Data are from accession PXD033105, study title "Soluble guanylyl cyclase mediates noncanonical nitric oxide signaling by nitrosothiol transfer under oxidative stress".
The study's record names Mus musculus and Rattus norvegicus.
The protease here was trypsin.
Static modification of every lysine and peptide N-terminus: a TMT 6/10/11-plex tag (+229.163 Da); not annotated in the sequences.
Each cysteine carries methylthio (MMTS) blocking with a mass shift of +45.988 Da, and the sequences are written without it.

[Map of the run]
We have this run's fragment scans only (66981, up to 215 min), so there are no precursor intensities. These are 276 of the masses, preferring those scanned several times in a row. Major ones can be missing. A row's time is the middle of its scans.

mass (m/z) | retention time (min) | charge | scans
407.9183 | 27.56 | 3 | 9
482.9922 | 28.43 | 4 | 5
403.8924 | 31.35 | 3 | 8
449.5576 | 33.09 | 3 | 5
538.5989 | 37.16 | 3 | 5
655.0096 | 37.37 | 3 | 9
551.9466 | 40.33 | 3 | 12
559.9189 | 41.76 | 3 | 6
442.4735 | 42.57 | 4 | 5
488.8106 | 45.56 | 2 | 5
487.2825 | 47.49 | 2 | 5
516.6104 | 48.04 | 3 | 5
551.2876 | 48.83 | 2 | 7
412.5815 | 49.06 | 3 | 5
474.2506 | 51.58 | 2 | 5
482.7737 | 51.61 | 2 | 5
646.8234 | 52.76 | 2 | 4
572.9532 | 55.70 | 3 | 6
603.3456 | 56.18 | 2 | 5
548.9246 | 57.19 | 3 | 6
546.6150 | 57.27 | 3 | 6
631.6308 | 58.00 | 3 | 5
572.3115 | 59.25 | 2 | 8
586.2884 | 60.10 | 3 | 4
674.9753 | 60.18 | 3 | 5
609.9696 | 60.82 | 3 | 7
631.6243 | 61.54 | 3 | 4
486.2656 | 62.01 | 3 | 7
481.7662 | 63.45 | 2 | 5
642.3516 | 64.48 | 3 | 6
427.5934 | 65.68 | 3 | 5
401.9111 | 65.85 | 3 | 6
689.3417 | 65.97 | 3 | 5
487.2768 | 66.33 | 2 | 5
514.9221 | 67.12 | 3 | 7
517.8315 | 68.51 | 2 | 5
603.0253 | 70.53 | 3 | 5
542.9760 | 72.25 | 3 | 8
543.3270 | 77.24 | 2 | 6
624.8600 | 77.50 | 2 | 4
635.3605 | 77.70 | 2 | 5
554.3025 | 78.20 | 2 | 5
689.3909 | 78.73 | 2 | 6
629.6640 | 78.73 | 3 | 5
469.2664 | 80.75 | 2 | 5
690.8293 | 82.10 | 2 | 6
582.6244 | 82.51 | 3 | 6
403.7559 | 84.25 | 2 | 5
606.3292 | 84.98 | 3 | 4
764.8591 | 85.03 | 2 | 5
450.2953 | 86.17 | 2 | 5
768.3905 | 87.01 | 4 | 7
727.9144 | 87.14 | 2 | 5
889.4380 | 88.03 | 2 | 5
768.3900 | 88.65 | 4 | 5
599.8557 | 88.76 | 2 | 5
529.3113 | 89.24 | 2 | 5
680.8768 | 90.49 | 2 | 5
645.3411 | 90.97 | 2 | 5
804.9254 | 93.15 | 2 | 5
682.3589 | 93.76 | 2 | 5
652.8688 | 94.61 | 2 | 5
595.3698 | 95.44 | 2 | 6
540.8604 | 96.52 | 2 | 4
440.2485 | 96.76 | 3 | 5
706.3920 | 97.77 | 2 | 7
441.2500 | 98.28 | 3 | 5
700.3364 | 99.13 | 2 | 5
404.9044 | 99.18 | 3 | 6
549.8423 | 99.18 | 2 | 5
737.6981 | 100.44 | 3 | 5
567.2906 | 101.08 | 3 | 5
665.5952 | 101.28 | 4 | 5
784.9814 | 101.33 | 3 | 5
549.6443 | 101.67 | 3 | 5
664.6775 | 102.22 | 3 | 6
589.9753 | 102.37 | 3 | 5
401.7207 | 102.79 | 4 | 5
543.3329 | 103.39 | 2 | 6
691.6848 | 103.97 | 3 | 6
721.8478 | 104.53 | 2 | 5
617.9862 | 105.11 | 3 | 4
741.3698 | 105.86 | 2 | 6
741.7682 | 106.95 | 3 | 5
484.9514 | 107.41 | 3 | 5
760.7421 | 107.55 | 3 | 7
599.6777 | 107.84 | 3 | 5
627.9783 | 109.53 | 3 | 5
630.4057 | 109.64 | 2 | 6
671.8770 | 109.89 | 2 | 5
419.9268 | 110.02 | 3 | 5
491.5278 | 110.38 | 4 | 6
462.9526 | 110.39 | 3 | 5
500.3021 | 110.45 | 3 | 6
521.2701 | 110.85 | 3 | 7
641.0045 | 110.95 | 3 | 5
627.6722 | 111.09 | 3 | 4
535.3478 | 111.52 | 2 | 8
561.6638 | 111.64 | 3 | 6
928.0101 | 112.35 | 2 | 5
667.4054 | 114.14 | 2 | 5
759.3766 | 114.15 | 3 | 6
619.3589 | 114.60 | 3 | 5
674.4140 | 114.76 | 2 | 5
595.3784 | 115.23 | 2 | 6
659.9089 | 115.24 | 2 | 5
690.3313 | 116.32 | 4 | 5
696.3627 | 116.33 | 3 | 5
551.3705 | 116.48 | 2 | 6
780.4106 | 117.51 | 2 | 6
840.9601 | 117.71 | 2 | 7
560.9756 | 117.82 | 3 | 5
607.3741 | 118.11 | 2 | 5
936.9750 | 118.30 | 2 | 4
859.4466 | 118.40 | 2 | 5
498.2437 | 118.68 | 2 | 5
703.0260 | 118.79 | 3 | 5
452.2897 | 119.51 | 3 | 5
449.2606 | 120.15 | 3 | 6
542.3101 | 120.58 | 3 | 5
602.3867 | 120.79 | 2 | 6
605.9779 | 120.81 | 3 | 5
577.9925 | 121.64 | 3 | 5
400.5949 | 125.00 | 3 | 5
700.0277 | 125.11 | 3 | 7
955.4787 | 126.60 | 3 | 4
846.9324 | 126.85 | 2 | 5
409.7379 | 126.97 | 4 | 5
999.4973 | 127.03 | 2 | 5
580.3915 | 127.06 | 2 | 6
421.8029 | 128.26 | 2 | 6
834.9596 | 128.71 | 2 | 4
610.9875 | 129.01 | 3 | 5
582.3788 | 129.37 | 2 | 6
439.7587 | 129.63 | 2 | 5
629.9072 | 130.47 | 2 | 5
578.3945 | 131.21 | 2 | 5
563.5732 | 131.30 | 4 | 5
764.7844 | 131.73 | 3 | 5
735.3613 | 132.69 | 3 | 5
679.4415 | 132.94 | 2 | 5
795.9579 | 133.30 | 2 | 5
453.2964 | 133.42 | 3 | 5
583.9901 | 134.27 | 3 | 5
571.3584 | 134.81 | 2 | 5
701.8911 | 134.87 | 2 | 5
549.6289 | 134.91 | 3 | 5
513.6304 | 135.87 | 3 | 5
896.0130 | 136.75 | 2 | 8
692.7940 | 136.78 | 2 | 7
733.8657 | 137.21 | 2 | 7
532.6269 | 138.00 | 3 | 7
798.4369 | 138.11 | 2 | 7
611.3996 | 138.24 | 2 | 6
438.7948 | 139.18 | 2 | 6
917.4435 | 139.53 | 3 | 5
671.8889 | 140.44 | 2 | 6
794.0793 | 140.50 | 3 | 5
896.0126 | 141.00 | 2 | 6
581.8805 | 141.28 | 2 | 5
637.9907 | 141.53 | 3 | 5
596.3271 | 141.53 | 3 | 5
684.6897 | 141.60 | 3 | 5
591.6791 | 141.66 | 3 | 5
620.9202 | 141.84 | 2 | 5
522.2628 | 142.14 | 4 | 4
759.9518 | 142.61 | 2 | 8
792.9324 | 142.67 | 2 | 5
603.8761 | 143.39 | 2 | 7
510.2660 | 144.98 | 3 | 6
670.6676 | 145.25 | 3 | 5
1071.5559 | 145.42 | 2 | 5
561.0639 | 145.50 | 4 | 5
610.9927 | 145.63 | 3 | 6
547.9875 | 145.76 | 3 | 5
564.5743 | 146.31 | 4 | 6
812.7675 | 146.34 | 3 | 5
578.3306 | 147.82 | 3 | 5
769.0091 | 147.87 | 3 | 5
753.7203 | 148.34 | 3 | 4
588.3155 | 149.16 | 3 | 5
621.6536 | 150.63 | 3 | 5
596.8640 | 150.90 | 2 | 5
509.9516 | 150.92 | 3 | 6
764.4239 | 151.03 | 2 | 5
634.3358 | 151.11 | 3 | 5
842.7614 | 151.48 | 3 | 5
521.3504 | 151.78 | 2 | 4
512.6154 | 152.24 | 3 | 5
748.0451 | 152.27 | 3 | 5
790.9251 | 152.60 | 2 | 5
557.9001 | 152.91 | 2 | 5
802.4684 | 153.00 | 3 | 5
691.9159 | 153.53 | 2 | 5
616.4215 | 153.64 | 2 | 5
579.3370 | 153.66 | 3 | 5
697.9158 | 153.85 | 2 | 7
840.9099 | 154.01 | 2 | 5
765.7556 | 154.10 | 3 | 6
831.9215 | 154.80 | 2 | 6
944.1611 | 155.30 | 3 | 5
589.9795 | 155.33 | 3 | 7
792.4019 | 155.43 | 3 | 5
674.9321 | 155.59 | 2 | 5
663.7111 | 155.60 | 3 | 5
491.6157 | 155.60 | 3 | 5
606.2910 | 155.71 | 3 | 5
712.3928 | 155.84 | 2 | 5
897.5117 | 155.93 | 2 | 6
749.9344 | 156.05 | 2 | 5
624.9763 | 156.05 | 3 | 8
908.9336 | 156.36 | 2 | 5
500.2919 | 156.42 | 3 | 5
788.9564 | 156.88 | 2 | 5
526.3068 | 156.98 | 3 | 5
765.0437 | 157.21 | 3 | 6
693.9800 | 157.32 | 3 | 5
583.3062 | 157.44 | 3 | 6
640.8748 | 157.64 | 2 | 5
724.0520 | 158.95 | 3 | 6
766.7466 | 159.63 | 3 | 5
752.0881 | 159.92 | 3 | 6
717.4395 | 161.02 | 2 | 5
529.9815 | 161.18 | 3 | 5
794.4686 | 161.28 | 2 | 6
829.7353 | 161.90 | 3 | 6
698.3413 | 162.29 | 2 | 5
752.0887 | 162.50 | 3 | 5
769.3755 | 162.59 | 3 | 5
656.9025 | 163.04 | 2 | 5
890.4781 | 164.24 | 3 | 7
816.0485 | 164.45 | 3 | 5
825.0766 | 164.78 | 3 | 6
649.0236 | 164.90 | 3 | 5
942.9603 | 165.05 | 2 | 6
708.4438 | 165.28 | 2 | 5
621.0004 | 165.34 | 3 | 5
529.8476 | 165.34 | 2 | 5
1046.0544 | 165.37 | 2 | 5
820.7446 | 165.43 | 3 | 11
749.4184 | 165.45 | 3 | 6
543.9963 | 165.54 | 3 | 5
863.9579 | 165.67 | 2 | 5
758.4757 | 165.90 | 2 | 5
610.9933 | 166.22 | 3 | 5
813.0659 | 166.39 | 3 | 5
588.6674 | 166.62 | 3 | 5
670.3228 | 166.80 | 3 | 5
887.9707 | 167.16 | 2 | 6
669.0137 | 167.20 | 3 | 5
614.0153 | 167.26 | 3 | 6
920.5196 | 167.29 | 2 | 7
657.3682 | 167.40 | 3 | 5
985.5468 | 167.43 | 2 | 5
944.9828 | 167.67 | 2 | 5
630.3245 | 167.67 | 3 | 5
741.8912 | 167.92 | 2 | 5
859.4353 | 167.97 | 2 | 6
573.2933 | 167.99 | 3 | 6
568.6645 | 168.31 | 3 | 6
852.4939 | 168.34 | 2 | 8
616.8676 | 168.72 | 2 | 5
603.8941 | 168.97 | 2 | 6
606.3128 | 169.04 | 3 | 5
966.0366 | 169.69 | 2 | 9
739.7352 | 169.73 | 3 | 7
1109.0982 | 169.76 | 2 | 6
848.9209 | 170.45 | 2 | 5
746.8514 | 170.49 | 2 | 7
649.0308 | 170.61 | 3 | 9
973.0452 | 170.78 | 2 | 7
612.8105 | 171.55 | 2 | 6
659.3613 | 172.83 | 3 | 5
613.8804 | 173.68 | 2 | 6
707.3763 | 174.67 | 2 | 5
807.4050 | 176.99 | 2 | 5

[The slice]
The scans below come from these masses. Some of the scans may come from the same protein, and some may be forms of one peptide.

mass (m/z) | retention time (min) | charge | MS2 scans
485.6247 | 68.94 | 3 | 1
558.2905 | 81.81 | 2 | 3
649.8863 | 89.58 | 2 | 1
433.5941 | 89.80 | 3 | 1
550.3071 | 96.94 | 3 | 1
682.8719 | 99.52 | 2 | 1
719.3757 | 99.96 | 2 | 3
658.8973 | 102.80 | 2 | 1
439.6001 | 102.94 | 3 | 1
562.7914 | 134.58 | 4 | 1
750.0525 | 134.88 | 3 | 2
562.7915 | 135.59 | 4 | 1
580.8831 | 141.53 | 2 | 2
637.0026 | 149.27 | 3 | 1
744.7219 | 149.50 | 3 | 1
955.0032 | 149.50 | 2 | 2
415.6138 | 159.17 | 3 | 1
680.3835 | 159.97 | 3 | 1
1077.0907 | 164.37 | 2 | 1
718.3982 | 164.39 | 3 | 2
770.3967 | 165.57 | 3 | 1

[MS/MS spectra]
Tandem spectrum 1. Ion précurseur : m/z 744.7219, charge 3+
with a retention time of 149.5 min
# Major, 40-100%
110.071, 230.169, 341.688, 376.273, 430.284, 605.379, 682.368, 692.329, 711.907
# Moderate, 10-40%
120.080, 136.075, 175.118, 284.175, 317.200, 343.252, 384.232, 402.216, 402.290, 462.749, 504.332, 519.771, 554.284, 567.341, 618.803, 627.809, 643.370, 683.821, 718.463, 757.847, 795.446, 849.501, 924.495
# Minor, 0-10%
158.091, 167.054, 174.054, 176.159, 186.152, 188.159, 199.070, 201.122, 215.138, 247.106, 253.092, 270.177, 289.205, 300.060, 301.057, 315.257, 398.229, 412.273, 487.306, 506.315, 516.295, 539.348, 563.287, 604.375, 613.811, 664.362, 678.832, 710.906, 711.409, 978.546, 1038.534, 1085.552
Marked peaks: 376.273 (y1) | 504.332 (y2) | 605.379 (y3) | 718.463 (y4) | 849.501 (y5) | 978.546 (y6) | 317.200 (b1) | 430.284 (b2) | 567.341 (b3) | 284.175 (b3²⁺) | 682.368 (b4) | 341.688 (b4²⁺) | 795.446 (b5) | 398.229 (b5²⁺) | 924.495 (b6) | 462.749 (b6²⁺) | 1038.534 (b7) | 519.771 (b7²⁺) | 563.287 (b8²⁺) | 627.809 (b9²⁺) | 692.329 (b10²⁺) | 757.847 (b11²⁺) | 487.306 (y2-NH3) | 412.273 (b2-H2O) | 664.362 (b4-H2O) | 554.284 (b8-H2O²⁺) | 618.803 (b9-H2O²⁺) | 683.821 (b10-NH3²⁺) | 289.205 (a1) | 402.290 (a2) | 539.348 (a3) | 215.138 (internal-LT) | 253.092 (internal-HD) | 110.071 (immonium H) | 230.169 (tag ion)
Proposed peptide: SIHDIENSEEMLTQK
Certainty: almost certain
Protein: Inhibitor of nuclear factor kappa-B kinase-interacting protein (Ikbip, Q5EAJ6, Rattus norvegicus)

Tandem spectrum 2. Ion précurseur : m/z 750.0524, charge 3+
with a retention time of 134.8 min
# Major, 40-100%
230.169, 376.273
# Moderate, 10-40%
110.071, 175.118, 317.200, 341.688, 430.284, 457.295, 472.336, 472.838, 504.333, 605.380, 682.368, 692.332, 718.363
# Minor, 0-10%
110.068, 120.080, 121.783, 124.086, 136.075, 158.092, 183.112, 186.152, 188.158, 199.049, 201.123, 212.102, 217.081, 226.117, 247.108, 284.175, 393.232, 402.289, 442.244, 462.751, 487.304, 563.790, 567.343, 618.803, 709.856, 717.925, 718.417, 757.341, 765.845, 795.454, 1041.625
Relative to scan 1, the neutral mass is about 15.99 Da heavier. Recurring here: that scan's b4, b4²⁺, b5, b6²⁺, b10²⁺, y1, y2 and y3. Shifted by that mass, divided by the ion's charge: scan 1's b11²⁺ to 765.845.
Marked peaks: 376.273 (y1) | 504.333 (y2) | 605.380 (y3) | 317.200 (b1) | 430.284 (b2) | 567.343 (b3) | 284.175 (b3²⁺) | 682.368 (b4) | 341.688 (b4²⁺) | 795.454 (b5) | 462.751 (b6²⁺) | 692.332 (b10²⁺) | 765.845 (b11²⁺) | 487.304 (y2-NH3) | 618.803 (b9-H2O²⁺) | 757.341 (b11-NH3²⁺) | 402.289 (a2) | 217.081 (internal-SE) | 110.071 (immonium H) | 230.169 (tag ion)
Proposed peptide: SIHDIENSEEM[Oxidation]LTQK
Certainty: almost certain
Protein: Inhibitor of nuclear factor kappa-B kinase-interacting protein (Ikbip, Q5EAJ6, Rattus norvegicus)

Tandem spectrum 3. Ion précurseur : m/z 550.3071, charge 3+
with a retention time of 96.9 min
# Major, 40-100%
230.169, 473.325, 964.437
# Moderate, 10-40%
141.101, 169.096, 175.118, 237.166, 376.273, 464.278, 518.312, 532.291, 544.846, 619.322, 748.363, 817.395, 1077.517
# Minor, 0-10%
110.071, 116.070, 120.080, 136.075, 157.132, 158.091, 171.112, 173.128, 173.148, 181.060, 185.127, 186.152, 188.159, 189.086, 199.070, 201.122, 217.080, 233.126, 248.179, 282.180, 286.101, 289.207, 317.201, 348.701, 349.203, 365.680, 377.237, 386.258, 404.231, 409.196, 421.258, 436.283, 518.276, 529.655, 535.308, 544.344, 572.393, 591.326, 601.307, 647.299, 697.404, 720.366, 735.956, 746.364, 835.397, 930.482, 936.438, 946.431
Marked peaks: 376.273 (y1) | 473.325 (y2) | 237.166 (y2²⁺) | 572.393 (y3) | 317.201 (b1) | 404.231 (b2) | 532.291 (b3) | 619.322 (b4) | 748.363 (b5) | 835.397 (b6) | 964.437 (b7) | 1077.517 (b8) | 601.307 (b4-H2O) | 946.431 (b7-H2O) | 289.207 (a1) | 591.326 (a4) | 720.366 (a5) | 936.438 (a7) | 189.086 (internal-SE-CO) | 199.070 (internal-SE-H2O) | 217.080 (internal-SE) | 230.169 (tag ion)
Proposed peptide: SSQSESEIVPK
Certainty: almost certain
Protein: HBS1-like protein (Hbs1l, Q6AXM7, Rattus norvegicus)

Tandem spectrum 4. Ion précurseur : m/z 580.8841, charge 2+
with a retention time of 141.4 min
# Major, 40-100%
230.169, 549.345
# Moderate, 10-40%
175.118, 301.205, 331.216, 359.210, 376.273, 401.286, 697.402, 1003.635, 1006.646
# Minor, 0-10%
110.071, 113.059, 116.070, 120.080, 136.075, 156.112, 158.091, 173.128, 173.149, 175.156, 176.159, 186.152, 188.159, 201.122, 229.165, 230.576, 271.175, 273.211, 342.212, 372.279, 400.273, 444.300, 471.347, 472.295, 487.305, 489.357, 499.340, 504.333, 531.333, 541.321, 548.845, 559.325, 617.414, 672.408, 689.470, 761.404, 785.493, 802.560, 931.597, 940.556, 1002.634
Marked peaks: none
Proposed peptide: none found

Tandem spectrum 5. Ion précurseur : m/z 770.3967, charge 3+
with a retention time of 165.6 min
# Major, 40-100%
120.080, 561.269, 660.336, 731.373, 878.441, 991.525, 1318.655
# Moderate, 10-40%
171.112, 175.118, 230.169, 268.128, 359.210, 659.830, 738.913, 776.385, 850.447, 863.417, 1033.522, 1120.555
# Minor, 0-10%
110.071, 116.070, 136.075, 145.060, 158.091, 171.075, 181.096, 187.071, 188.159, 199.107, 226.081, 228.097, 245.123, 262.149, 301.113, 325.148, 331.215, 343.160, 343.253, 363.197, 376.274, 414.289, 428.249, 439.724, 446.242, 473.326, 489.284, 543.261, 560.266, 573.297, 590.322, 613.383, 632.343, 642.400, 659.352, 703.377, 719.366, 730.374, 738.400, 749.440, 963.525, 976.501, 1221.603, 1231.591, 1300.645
Marked peaks: 175.118 (y1) | 262.149 (y2) | 363.197 (y3) | 590.322 (y5) | 719.366 (y6) | 776.385 (y7) | 863.417 (y8) | 976.501 (y9) | 1033.522 (y10) | 1120.555 (y11) | 1221.603 (y12) | 1318.655 (y13) | 659.830 (y13²⁺) | 359.210 (b1) | 446.242 (b2) | 561.269 (b3) | 660.336 (b4) | 731.373 (b5) | 878.441 (b6) | 991.525 (b7) | 158.091 (y1-NH3) | 245.123 (y2-NH3) | 573.297 (y5-NH3) | 1300.645 (y13-H2O) | 543.261 (b3-H2O) | 331.215 (a1) | 632.343 (a4) | 703.377 (a5) | 850.447 (a6) | 963.525 (a7) | 145.060 (internal-SG) | 171.112 (internal-VA) | 181.096 (internal-PT-H2O) | 187.071 (internal-GE) | 199.107 (internal-PT) | 301.113 (internal-GEN) | 343.160 (internal-PTSG) | 120.080 (immonium F) | 230.169 (tag ion)
Proposed peptide: ESDVAFIPTSGLSGENLTSR
Certainty: almost certain
Protein: HBS1-like protein (Hbs1l, Q6AXM7, Rattus norvegicus)

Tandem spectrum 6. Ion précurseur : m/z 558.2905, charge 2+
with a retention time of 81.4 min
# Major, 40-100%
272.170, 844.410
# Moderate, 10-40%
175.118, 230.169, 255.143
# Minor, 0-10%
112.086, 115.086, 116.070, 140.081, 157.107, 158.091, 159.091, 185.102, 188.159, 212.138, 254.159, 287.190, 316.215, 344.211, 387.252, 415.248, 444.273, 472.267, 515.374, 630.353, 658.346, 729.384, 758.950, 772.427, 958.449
Marked peaks: 175.118 (y1) | 272.170 (y2) | 287.190 (b1) | 344.211 (b2) | 415.248 (b3) | 472.267 (b4) | 658.346 (b5) | 729.384 (b6) | 844.410 (b7) | 157.107 (y1-H2O) | 158.091 (y1-NH3) | 254.159 (y2-H2O) | 255.143 (y2-NH3) | 316.215 (a2) | 387.252 (a3) | 444.273 (a4) | 630.353 (a5) | 112.086 (immonium R-NH3) | 159.091 (immonium W) | 230.169 (tag ion)
Proposed peptide: GGAGWADPR
Certainty: almost certain
Protein: Inhibitor of nuclear factor kappa-B kinase-interacting protein (Ikbip, Q5EAJ6, Rattus norvegicus)

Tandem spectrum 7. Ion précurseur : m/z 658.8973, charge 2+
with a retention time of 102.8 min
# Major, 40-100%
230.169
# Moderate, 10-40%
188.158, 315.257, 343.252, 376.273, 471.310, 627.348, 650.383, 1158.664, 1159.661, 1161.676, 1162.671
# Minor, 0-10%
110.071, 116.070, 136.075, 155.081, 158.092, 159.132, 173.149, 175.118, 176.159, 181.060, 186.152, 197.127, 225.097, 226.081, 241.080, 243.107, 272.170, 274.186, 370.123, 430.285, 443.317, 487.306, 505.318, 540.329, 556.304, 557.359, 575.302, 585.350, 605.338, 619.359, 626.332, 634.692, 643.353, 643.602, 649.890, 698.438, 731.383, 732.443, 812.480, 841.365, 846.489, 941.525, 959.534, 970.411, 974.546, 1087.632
Marked peaks: 376.273 (y1) | 505.318 (y2) | 619.359 (y3) | 732.443 (y4) | 846.489 (y5) | 974.546 (y6) | 343.252 (b1) | 471.310 (b2) | 585.350 (b3) | 698.438 (b4) | 812.480 (b5) | 941.525 (b6) | 487.306 (y2-H2O) | 315.257 (a1) | 443.317 (a2) | 557.359 (a3) | 649.890 (prec-H2O²⁺) | 650.383 (prec-NH3²⁺) | 230.169 (tag ion)
Proposed peptide: LQNLNEK
Certainty: almost certain
Protein: Inhibitor of nuclear factor kappa-B kinase-interacting protein (Ikbip, Q5EAJ6, Rattus norvegicus)

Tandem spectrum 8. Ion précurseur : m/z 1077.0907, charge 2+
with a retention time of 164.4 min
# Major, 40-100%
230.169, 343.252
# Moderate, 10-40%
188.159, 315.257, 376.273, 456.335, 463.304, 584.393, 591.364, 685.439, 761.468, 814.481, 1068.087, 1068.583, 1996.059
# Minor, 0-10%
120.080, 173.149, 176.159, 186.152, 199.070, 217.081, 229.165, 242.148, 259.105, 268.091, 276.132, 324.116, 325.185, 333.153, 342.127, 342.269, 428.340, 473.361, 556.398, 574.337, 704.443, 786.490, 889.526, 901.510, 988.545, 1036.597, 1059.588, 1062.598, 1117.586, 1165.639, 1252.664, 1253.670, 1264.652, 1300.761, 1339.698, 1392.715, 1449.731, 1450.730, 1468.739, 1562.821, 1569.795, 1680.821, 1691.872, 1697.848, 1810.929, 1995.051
Marked peaks: 376.273 (y1) | 463.304 (y2) | 591.364 (y3) | 704.443 (y4) | 761.468 (y5) | 889.526 (y6) | 1036.597 (y7) | 1165.639 (y8) | 1252.664 (y9) | 1339.698 (y10) | 1468.739 (y11) | 1569.795 (y12) | 1697.848 (y13) | 1810.929 (y14) | 343.252 (b1) | 456.335 (b2) | 584.393 (b3) | 685.439 (b4) | 814.481 (b5) | 901.510 (b6) | 988.545 (b7) | 1117.586 (b8) | 1264.652 (b9) | 1392.715 (b10) | 1449.731 (b11) | 1562.821 (b12) | 574.337 (y3-NH3) | 1450.730 (y11-H2O) | 1680.821 (y13-NH3) | 315.257 (a1) | 428.340 (a2) | 556.398 (a3) | 786.490 (a5) | 1068.087 (prec-H2O²⁺) | 1068.583 (prec-NH3²⁺) | 199.070 (internal-ES-H2O) | 217.081 (internal-ES) | 242.148 (internal-LQ) | 276.132 (internal-FQ) | 333.153 (internal-FQG) | 120.080 (immonium F) | 230.169 (tag ion)
Proposed peptide: LLQTESSEFQGLQSK
Certainty: almost certain
Protein: Inhibitor of nuclear factor kappa-B kinase-interacting protein (Ikbip, Q5EAJ6, Rattus norvegicus)

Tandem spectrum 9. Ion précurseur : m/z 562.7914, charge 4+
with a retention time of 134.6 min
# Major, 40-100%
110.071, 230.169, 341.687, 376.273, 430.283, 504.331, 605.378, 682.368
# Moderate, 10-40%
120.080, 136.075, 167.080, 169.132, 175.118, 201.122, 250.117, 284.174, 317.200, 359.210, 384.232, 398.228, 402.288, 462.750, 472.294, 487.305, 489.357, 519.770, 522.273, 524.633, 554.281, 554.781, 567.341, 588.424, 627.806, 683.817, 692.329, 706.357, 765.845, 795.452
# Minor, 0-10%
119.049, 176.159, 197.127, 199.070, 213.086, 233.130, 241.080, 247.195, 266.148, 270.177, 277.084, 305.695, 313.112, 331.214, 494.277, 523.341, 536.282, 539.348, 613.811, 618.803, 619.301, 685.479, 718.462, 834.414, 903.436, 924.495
Same neutral mass as scan 2, in a different charge state and at about the same time. Recurring here: scan 2's b4²⁺, b5, b6²⁺, b10²⁺, b11²⁺, y1, y2 and y3.
Marked peaks: 376.273 (y1) | 504.331 (y2) | 605.378 (y3) | 718.462 (y4) | 317.200 (b1) | 430.283 (b2) | 567.341 (b3) | 284.174 (b3²⁺) | 682.368 (b4) | 341.687 (b4²⁺) | 795.452 (b5) | 398.228 (b5²⁺) | 924.495 (b6) | 462.750 (b6²⁺) | 519.770 (b7²⁺) | 627.806 (b9²⁺) | 692.329 (b10²⁺) | 765.845 (b11²⁺) | 487.305 (y2-NH3) | 554.281 (b8-H2O²⁺) | 618.803 (b9-H2O²⁺) | 683.817 (b10-NH3²⁺) | 402.288 (a2) | 539.348 (a3) | 277.084 (internal-EM[Oxidation]) | 110.071 (immonium H) | 230.169 (tag ion) | 554.781 (b8-H2O²⁺ 13C) | 619.301 (b9-H2O²⁺ 13C)
Proposed peptide: SIHDIENSEEM[Oxidation]LTQK
Certainty: almost certain
Protein: Inhibitor of nuclear factor kappa-B kinase-interacting protein (Ikbip, Q5EAJ6, Rattus norvegicus)

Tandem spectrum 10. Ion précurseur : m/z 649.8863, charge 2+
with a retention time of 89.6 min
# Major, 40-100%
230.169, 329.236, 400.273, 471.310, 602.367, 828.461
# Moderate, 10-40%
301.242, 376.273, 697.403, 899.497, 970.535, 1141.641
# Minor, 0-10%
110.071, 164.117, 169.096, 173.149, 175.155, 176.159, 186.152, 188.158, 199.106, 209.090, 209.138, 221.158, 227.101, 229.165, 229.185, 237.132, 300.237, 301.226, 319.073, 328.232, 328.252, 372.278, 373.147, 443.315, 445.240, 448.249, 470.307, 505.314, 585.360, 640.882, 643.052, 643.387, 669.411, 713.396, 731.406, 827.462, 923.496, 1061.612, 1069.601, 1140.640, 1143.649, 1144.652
Marked peaks: 376.273 (y1) | 505.314 (y2) | 602.367 (y3) | 731.406 (y4) | 828.461 (y5) | 899.497 (y6) | 970.535 (y7) | 329.236 (b1) | 400.273 (b2) | 471.310 (b3) | 697.403 (b5) | 923.496 (b7) | 713.396 (y4-H2O) | 301.242 (a1) | 372.278 (a2) | 443.315 (a3) | 669.411 (a5) | 640.882 (prec-H2O²⁺) | 169.096 (internal-AP) | 199.106 (internal-PE-CO) | 209.090 (internal-PE-H2O) | 227.101 (internal-PE) | 230.169 (tag ion)
Proposed peptide: VAAPEPEK
Certainty: almost certain
Protein: Inhibitor of nuclear factor kappa-B kinase-interacting protein (Ikbip, Q5EAJ6, Rattus norvegicus)

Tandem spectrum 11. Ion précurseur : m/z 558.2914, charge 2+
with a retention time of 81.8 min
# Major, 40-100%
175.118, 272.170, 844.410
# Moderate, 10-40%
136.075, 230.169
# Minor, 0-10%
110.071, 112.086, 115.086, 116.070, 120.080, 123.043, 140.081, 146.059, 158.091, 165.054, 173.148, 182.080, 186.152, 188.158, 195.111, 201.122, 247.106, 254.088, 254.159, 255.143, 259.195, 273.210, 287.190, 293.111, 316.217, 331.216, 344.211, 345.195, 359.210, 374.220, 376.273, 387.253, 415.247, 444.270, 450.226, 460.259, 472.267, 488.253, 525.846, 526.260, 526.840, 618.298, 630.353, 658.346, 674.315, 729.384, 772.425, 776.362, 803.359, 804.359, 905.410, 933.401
The same precursor as scan 6 and at about the same time. Recurring here: that scan's b2, b3, b4, b5, b6, b7, y1 and y2.
Marked peaks: 175.118 (y1) | 272.170 (y2) | 287.190 (b1) | 344.211 (b2) | 415.247 (b3) | 472.267 (b4) | 658.346 (b5) | 729.384 (b6) | 844.410 (b7) | 158.091 (y1-NH3) | 254.159 (y2-H2O) | 255.143 (y2-NH3) | 259.195 (a1) | 316.217 (a2) | 387.253 (a3) | 630.353 (a5) | 112.086 (immonium R-NH3) | 230.169 (tag ion)
Proposed peptide: GGAGWADPR
Certainty: almost certain
Protein: Inhibitor of nuclear factor kappa-B kinase-interacting protein (Ikbip, Q5EAJ6, Rattus norvegicus)

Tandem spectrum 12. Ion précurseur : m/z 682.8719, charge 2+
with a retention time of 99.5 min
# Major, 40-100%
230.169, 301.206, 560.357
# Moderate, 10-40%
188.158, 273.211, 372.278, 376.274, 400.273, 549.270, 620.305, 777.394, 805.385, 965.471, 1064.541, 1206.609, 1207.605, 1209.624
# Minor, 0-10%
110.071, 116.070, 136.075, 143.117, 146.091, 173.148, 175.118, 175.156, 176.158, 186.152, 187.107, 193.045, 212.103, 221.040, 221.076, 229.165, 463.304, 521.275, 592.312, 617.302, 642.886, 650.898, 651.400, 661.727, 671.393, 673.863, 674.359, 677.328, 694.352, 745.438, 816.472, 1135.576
Marked peaks: 376.274 (y1) | 463.304 (y2) | 560.357 (y3) | 745.438 (y5) | 816.472 (y6) | 965.471 (y7) | 1064.541 (y8) | 301.206 (b1) | 400.273 (b2) | 549.270 (b3) | 620.305 (b4) | 677.328 (b5) | 805.385 (b6) | 671.393 (y4-NH3) | 273.211 (a1) | 372.278 (a2) | 521.275 (a3) | 592.312 (a4) | 777.394 (a6) | 673.863 (prec-H2O²⁺) | 674.359 (prec-NH3²⁺) | 193.045 (internal-CA-CO) | 221.040 (internal-CA) | 230.169 (tag ion)
Proposed peptide: AVCAGQPSK
Certainty: almost certain
Protein: HBS1-like protein (Hbs1l, Q6AXM7, Rattus norvegicus)

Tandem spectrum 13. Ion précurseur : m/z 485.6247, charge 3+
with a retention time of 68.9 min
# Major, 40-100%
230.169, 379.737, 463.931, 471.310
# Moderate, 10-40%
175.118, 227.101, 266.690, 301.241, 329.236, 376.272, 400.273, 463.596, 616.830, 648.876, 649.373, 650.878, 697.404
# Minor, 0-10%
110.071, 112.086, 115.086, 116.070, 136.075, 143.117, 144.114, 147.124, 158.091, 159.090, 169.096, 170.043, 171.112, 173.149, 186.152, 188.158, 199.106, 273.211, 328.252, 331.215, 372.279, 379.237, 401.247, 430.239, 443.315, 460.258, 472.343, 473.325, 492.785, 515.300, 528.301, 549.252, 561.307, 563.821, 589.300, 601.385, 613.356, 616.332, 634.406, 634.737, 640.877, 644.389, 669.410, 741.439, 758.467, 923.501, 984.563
Against scan 10, the neutral mass is about 156.09 Da heavier. Recurring here: that scan's b1, b2, b3, b5 and b7. Moved by the same mass: scan 10's y3 to 758.467 (y4 here), y5 to 984.563 (y6 here).
Marked peaks: 175.118 (y1) | 266.690 (y2²⁺) | 331.215 (y3²⁺) | 758.467 (y4) | 379.737 (y4²⁺) | 984.563 (y6) | 492.785 (y6²⁺) | 528.301 (y7²⁺) | 563.821 (y8²⁺) | 329.236 (b1) | 400.273 (b2) | 471.310 (b3) | 697.404 (b5) | 923.501 (b7) | 640.877 (b8²⁺) | 158.091 (y1-NH3) | 644.389 (y3-NH3) | 741.439 (y4-NH3) | 301.241 (a1) | 372.279 (a2) | 443.315 (a3) | 669.410 (a5) | 169.096 (internal-AP) | 199.106 (internal-PE-CO) | 227.101 (internal-PE) | 112.086 (immonium R-NH3) | 230.169 (tag ion)
Proposed peptide: VAAPEPEKR
Certainty: almost certain
Protein: Inhibitor of nuclear factor kappa-B kinase-interacting protein (Ikbip, Q5EAJ6, Rattus norvegicus)

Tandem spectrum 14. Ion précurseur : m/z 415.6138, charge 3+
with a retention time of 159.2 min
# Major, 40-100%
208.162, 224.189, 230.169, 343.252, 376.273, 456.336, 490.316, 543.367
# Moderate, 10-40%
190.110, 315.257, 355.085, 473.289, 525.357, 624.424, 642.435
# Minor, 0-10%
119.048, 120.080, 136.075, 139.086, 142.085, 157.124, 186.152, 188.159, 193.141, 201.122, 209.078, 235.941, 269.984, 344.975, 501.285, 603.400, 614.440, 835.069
Marked peaks: 376.273 (y1) | 490.316 (y2) | 603.400 (y3) | 343.252 (b1) | 456.336 (b2) | 543.367 (b3) | 642.435 (b4) | 473.289 (y2-NH3) | 525.357 (b3-H2O) | 624.424 (b4-H2O) | 315.257 (a1) | 614.440 (a4) | 201.122 (internal-IS) | 230.169 (tag ion)
Proposed peptide: LISVLNK
Certainty: almost certain
Protein: HBS1-like protein (Hbs1l, Q6AXM7, Rattus norvegicus)

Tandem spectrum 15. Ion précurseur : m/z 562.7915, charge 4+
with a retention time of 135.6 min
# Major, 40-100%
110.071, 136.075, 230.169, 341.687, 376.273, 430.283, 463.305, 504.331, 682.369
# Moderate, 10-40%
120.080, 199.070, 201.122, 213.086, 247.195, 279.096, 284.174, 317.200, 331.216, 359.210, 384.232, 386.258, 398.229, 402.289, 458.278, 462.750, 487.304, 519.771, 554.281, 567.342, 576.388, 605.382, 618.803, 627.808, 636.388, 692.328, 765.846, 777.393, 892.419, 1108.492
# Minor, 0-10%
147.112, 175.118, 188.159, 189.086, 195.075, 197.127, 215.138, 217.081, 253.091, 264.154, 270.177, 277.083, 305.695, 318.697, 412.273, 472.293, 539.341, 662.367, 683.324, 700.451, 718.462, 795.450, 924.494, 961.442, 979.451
The same precursor as scan 9. Shared peaks include scan 9's b7²⁺, b9²⁺, b10²⁺, b11²⁺, y1, y2, y3 and y4.
Marked peaks: 376.273 (y1) | 504.331 (y2) | 605.382 (y3) | 718.462 (y4) | 317.200 (b1) | 430.283 (b2) | 567.342 (b3) | 284.174 (b3²⁺) | 682.369 (b4) | 341.687 (b4²⁺) | 795.450 (b5) | 398.229 (b5²⁺) | 924.494 (b6) | 462.750 (b6²⁺) | 519.771 (b7²⁺) | 627.808 (b9²⁺) | 692.328 (b10²⁺) | 765.846 (b11²⁺) | 487.304 (y2-NH3) | 700.451 (y4-H2O) | 412.273 (b2-H2O) | 554.281 (b8-H2O²⁺) | 618.803 (b9-H2O²⁺) | 683.324 (b10-H2O²⁺) | 402.289 (a2) | 539.341 (a3) | 189.086 (internal-SE-CO) | 197.127 (internal-LT-H2O) | 199.070 (internal-SE-H2O) | 215.138 (internal-LT) | 217.081 (internal-SE) | 253.091 (internal-HD) | 277.083 (internal-EM[Oxidation]) | 110.071 (immonium H) | 230.169 (tag ion)
Proposed peptide: SIHDIENSEEM[Oxidation]LTQK
Certainty: almost certain
Protein: Inhibitor of nuclear factor kappa-B kinase-interacting protein (Ikbip, Q5EAJ6, Rattus norvegicus)

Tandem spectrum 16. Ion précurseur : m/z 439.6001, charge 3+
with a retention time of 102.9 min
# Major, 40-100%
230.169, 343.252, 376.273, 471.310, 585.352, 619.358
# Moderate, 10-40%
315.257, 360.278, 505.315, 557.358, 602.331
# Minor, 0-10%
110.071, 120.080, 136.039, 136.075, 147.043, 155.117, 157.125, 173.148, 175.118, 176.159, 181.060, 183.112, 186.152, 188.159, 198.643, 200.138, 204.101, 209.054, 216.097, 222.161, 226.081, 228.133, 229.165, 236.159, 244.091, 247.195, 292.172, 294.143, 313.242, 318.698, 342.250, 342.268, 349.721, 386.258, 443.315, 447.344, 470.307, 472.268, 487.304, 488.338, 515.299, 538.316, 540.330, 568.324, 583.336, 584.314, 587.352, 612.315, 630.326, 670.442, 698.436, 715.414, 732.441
The same neutral mass as scan 7, in a different charge state and at about the same time. Shared peaks include scan 7's b1, b2, b3, b4, y1, y2, y3 and y4.
Marked peaks: 376.273 (y1) | 505.315 (y2) | 619.358 (y3) | 732.441 (y4) | 343.252 (b1) | 471.310 (b2) | 585.352 (b3) | 698.436 (b4) | 487.304 (y2-H2O) | 602.331 (y3-NH3) | 715.414 (y4-NH3) | 568.324 (b3-NH3) | 315.257 (a1) | 443.315 (a2) | 557.358 (a3) | 670.442 (a4) | 200.138 (internal-NL-CO) | 216.097 (internal-NE-CO) | 226.081 (internal-NE-H2O) | 228.133 (internal-NL) | 244.091 (internal-NE) | 230.169 (tag ion)
Proposed peptide: LQNLNEK
Certainty: almost certain
Protein: Inhibitor of nuclear factor kappa-B kinase-interacting protein (Ikbip, Q5EAJ6, Rattus norvegicus)

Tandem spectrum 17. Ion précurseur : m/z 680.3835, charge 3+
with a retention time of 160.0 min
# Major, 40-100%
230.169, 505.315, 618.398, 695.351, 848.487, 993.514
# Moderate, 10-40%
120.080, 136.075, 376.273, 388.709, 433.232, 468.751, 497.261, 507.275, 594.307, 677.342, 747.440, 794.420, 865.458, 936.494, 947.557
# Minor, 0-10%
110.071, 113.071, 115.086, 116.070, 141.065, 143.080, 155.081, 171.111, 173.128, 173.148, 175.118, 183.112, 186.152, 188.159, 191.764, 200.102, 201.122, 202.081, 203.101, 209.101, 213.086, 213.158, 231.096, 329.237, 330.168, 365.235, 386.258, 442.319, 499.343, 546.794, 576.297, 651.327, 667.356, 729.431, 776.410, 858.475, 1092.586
Marked peaks: 505.315 (y2) | 618.398 (y3) | 747.440 (y4) | 848.487 (y5) | 947.557 (y6) | 507.275 (b3) | 594.307 (b4) | 695.351 (b5) | 794.420 (b6) | 865.458 (b7) | 936.494 (b8) | 993.514 (b9) | 1092.586 (b10) | 729.431 (y4-H2O) | 576.297 (b4-H2O) | 677.342 (b5-H2O) | 776.410 (b6-H2O) | 365.235 (a1) | 667.356 (a5) | 115.086 (internal-AA-CO) | 143.080 (internal-AA) | 171.111 (internal-VA) | 173.128 (internal-TV-CO) | 183.112 (internal-TV-H2O) | 200.102 (internal-AAG) | 201.122 (internal-TV) | 202.081 (internal-GGS) | 203.101 (internal-TE-CO) | 213.086 (internal-TE-H2O) | 231.096 (internal-TE) | 136.075 (immonium Y) | 230.169 (tag ion)
Proposed peptide: YGGSTVAAGVVTEIKE
Certainty: almost certain
Protein: HBS1-like protein (Hbs1l, Q6AXM7, Rattus norvegicus)

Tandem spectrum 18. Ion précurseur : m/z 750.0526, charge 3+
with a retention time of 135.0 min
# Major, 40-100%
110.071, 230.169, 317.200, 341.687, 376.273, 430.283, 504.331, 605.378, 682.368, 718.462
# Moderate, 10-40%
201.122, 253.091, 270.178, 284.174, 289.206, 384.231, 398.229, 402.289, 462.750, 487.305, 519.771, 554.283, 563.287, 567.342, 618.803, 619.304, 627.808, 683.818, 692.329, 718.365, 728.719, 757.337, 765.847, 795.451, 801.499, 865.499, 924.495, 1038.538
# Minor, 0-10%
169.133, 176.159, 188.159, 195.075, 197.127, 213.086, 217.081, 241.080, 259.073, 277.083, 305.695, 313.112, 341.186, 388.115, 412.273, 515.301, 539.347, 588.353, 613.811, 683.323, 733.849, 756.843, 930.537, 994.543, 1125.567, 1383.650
The same neutral mass as scan 9, at another charge and at about the same time. Recurring here: scan 9's b7²⁺, b9²⁺, b10²⁺, b11²⁺, y1, y2, y3 and y4.
Marked peaks: 376.273 (y1) | 504.331 (y2) | 605.378 (y3) | 718.462 (y4) | 865.499 (y5) | 994.543 (y6) | 317.200 (b1) | 430.283 (b2) | 567.342 (b3) | 284.174 (b3²⁺) | 682.368 (b4) | 341.687 (b4²⁺) | 795.451 (b5) | 398.229 (b5²⁺) | 924.495 (b6) | 462.750 (b6²⁺) | 1038.538 (b7) | 519.771 (b7²⁺) | 1125.567 (b8) | 563.287 (b8²⁺) | 627.808 (b9²⁺) | 1383.650 (b10) | 692.329 (b10²⁺) | 765.847 (b11²⁺) | 487.305 (y2-NH3) | 588.353 (y3-NH3) | 801.499 (y5-CH4SO) | 930.537 (y6-CH4SO) | 412.273 (b2-H2O) | 554.283 (b8-H2O²⁺) | 618.803 (b9-H2O²⁺) | 683.323 (b10-H2O²⁺) | 683.818 (b10-NH3²⁺) | 756.843 (b11-H2O²⁺) | 757.337 (b11-NH3²⁺) | 289.206 (a1) | 402.289 (a2) | 539.347 (a3) | 728.719 (prec-CH4SO³⁺) | 217.081 (internal-SE) | 253.091 (internal-HD) | 259.073 (internal-EM[Oxidation]-H2O) | 277.083 (internal-EM[Oxidation]) | 110.071 (immonium H) | 230.169 (tag ion) | 619.304 (b9-H2O²⁺ 13C)
Proposed peptide: SIHDIENSEEM[Oxidation]LTQK
Certainty: almost certain
Protein: Inhibitor of nuclear factor kappa-B kinase-interacting protein (Ikbip, Q5EAJ6, Rattus norvegicus)

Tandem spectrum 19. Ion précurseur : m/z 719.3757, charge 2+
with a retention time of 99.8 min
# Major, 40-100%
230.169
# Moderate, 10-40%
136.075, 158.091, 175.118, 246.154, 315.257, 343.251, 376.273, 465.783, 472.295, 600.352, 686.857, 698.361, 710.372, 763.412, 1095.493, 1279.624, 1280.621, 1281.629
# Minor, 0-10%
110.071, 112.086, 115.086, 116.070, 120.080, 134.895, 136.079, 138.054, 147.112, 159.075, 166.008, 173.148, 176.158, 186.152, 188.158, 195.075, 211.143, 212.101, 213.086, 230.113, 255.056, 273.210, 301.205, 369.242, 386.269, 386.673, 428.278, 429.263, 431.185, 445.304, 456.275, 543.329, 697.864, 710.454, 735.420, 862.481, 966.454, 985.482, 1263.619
Marked peaks: 175.118 (y1) | 966.454 (y9) | 1095.493 (y10) | 343.251 (b1) | 472.295 (b2) | 543.329 (b3) | 600.352 (b4) | 763.412 (b5) | 862.481 (b6) | 1263.619 (b10) | 158.091 (y1-NH3) | 431.185 (y4-NH3) | 315.257 (a1) | 735.420 (a5) | 710.372 (prec-H2O²⁺) | 112.086 (immonium R-NH3) | 136.075 (immonium Y) | 230.169 (tag ion)
Proposed peptide: IEAGYVQTGDR
Certainty: almost certain
Protein: HBS1-like protein (Hbs1l, Q6AXM7, Rattus norvegicus)

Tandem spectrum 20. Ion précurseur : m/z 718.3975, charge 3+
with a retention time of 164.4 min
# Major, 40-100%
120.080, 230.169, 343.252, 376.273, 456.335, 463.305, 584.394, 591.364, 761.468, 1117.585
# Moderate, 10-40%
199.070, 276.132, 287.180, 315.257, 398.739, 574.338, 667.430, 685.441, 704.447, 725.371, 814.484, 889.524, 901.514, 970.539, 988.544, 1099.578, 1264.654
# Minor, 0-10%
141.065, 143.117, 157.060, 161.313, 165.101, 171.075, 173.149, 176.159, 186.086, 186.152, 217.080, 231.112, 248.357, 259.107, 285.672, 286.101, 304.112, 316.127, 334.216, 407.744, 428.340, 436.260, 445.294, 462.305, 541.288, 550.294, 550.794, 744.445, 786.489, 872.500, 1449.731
Same neutral mass as scan 8, at another charge and at about the same time. The peaks in common include scan 8's b9, b11, y1, y2, y3, y4, y5 and y6.
Marked peaks: 376.273 (y1) | 463.305 (y2) | 591.364 (y3) | 704.447 (y4) | 761.468 (y5) | 889.524 (y6) | 343.252 (b1) | 456.335 (b2) | 584.394 (b3) | 685.441 (b4) | 814.484 (b5) | 901.514 (b6) | 988.544 (b7) | 1117.585 (b8) | 1264.654 (b9) | 1449.731 (b11) | 445.294 (y2-H2O) | 574.338 (y3-NH3) | 287.180 (y3-H2O²⁺) | 744.445 (y5-NH3) | 872.500 (y6-NH3) | 436.260 (y6-H2O²⁺) | 667.430 (b4-H2O) | 970.539 (b7-H2O) | 1099.578 (b8-H2O) | 315.257 (a1) | 428.340 (a2) | 786.489 (a5) | 186.086 (internal-QG) | 199.070 (internal-ES-H2O) | 217.080 (internal-ES) | 276.132 (internal-FQ) | 286.101 (internal-ESS-H2O) | 304.112 (internal-ESS) | 120.080 (immonium F) | 230.169 (tag ion)
Proposed peptide: LLQTESSEFQGLQSK
Certainty: almost certain
Protein: Inhibitor of nuclear factor kappa-B kinase-interacting protein (Ikbip, Q5EAJ6, Rattus norvegicus)

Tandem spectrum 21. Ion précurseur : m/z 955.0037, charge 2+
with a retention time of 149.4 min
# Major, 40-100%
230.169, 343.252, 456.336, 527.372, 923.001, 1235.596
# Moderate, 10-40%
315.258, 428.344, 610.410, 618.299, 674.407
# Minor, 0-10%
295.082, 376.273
Marked peaks: 376.273 (y1) | 1235.596 (y9) | 618.299 (y9²⁺) | 343.252 (b1) | 456.336 (b2) | 527.372 (b3) | 674.407 (b4) | 610.410 (b4-CH4SO) | 315.258 (a1) | 428.344 (a2) | 923.001 (prec-CH4SO²⁺) | 230.169 (tag ion)
Proposed peptide: LLAM[Oxidation]PPNETCTAK
Certainty: highly likely
Protein: HBS1-like protein (Hbs1l, Q6AXM7, Rattus norvegicus)

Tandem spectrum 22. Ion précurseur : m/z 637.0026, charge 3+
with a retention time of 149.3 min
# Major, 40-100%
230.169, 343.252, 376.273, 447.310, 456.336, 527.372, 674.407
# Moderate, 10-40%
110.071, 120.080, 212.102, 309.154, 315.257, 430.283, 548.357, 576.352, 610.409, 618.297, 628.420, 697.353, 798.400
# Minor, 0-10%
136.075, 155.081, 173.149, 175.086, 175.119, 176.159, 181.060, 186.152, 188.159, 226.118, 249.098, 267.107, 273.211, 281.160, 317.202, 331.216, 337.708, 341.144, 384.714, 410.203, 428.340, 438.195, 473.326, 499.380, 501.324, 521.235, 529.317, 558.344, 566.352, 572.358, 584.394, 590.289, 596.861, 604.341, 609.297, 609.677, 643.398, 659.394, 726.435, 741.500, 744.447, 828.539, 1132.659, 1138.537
The same neutral mass as scan 21, at another charge and at about the same time. Recurring here: scan 21's b1, b2, b3, b4, y1 and y9²⁺.
Marked peaks: 376.273 (y1) | 447.310 (y2) | 548.357 (y3) | 697.353 (y4) | 798.400 (y5) | 1138.537 (y8) | 618.297 (y9²⁺) | 343.252 (b1) | 456.336 (b2) | 527.372 (b3) | 674.407 (b4) | 430.283 (y2-NH3) | 609.297 (y9-H2O²⁺) | 610.409 (b4-CH4SO) | 315.257 (a1) | 428.340 (a2) | 499.380 (a3) | 212.102 (internal-PN) | 309.154 (internal-PPN) | 341.144 (internal-PNE) | 438.195 (internal-PPNE) | 230.169 (tag ion)
Proposed peptide: LLAM[Oxidation]PPNETCTAK
Certainty: almost certain
Protein: HBS1-like protein (Hbs1l, Q6AXM7, Rattus norvegicus)
Likely also present: ILATLSENNM[Oxidation]EAK (3+, m/z 636.68): 576.352 (y3) | 628.420 (b4) | 741.500 (b5) | 828.539 (b6)

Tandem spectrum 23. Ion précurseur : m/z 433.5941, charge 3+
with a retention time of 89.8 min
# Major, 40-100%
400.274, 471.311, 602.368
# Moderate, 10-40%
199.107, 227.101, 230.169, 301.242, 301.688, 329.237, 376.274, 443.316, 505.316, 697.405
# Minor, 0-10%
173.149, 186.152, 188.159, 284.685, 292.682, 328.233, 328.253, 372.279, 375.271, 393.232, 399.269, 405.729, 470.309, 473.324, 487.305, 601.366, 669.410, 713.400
The same neutral mass as scan 10, in a different charge state and at about the same time. Shared peaks include scan 10's b1, b2, b3, b5, y1, y2 and y3.
Marked peaks: 376.274 (y1) | 505.316 (y2) | 602.368 (y3) | 301.688 (y3²⁺) | 329.237 (b1) | 400.274 (b2) | 471.311 (b3) | 697.405 (b5) | 487.305 (y2-H2O) | 292.682 (y3-H2O²⁺) | 713.400 (y4-H2O) | 405.729 (y5-H2O²⁺) | 301.242 (a1) | 372.279 (a2) | 443.316 (a3) | 669.410 (a5) | 199.107 (internal-PE-CO) | 227.101 (internal-PE) | 230.169 (tag ion)
Proposed peptide: VAAPEPEK
Certainty: almost certain
Protein: Inhibitor of nuclear factor kappa-B kinase-interacting protein (Ikbip, Q5EAJ6, Rattus norvegicus)

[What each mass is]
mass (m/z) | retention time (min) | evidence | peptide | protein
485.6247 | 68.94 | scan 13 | VAAPEPEKR | Ikbip
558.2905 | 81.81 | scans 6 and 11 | GGAGWADPR | Ikbip
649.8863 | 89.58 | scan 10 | VAAPEPEK | Ikbip
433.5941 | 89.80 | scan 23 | VAAPEPEK | Ikbip
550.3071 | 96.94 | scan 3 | SSQSESEIVPK | Hbs1l
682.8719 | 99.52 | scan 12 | AVCAGQPSK | Hbs1l
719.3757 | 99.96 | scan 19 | IEAGYVQTGDR | Hbs1l
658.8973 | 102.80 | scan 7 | LQNLNEK | Ikbip
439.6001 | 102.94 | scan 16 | LQNLNEK | Ikbip
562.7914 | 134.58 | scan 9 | SIHDIENSEEM[Oxidation]LTQK | Ikbip
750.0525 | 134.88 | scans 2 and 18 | SIHDIENSEEM[Oxidation]LTQK | Ikbip
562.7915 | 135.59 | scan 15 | SIHDIENSEEM[Oxidation]LTQK | Ikbip
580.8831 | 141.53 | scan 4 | no label | -
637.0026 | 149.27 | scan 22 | LLAM[Oxidation]PPNETCTAK | Hbs1l
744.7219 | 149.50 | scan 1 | SIHDIENSEEMLTQK | Ikbip
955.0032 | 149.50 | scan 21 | LLAM[Oxidation]PPNETCTAK | Hbs1l
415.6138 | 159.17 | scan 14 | LISVLNK | Hbs1l
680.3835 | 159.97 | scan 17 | YGGSTVAAGVVTEIKE | Hbs1l
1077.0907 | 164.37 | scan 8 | LLQTESSEFQGLQSK | Ikbip
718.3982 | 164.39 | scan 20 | LLQTESSEFQGLQSK | Ikbip
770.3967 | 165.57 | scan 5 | ESDVAFIPTSGLSGENLTSR | Hbs1l

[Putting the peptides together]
- Scans 1, 2, 6, 7, 8, 9, 10, 11, 13, 15, 16, 18, 20 and 23: 6 peptides of Inhibitor of nuclear factor kappa-B kinase-interacting protein (Ikbip, Q5EAJ6, Rattus norvegicus). These scans cover residues 14-22, 33-41, 75-89 and 127-148 of its 373 residues.
- Scans 3, 5, 12, 14, 17, 19, 21 and 22: 7 peptides of HBS1-like protein (Hbs1l, Q6AXM7, Rattus norvegicus). These scans cover residues 131-139, 144-154, 431-450, 504-527, 611-617 and 664-679 of its 679 residues.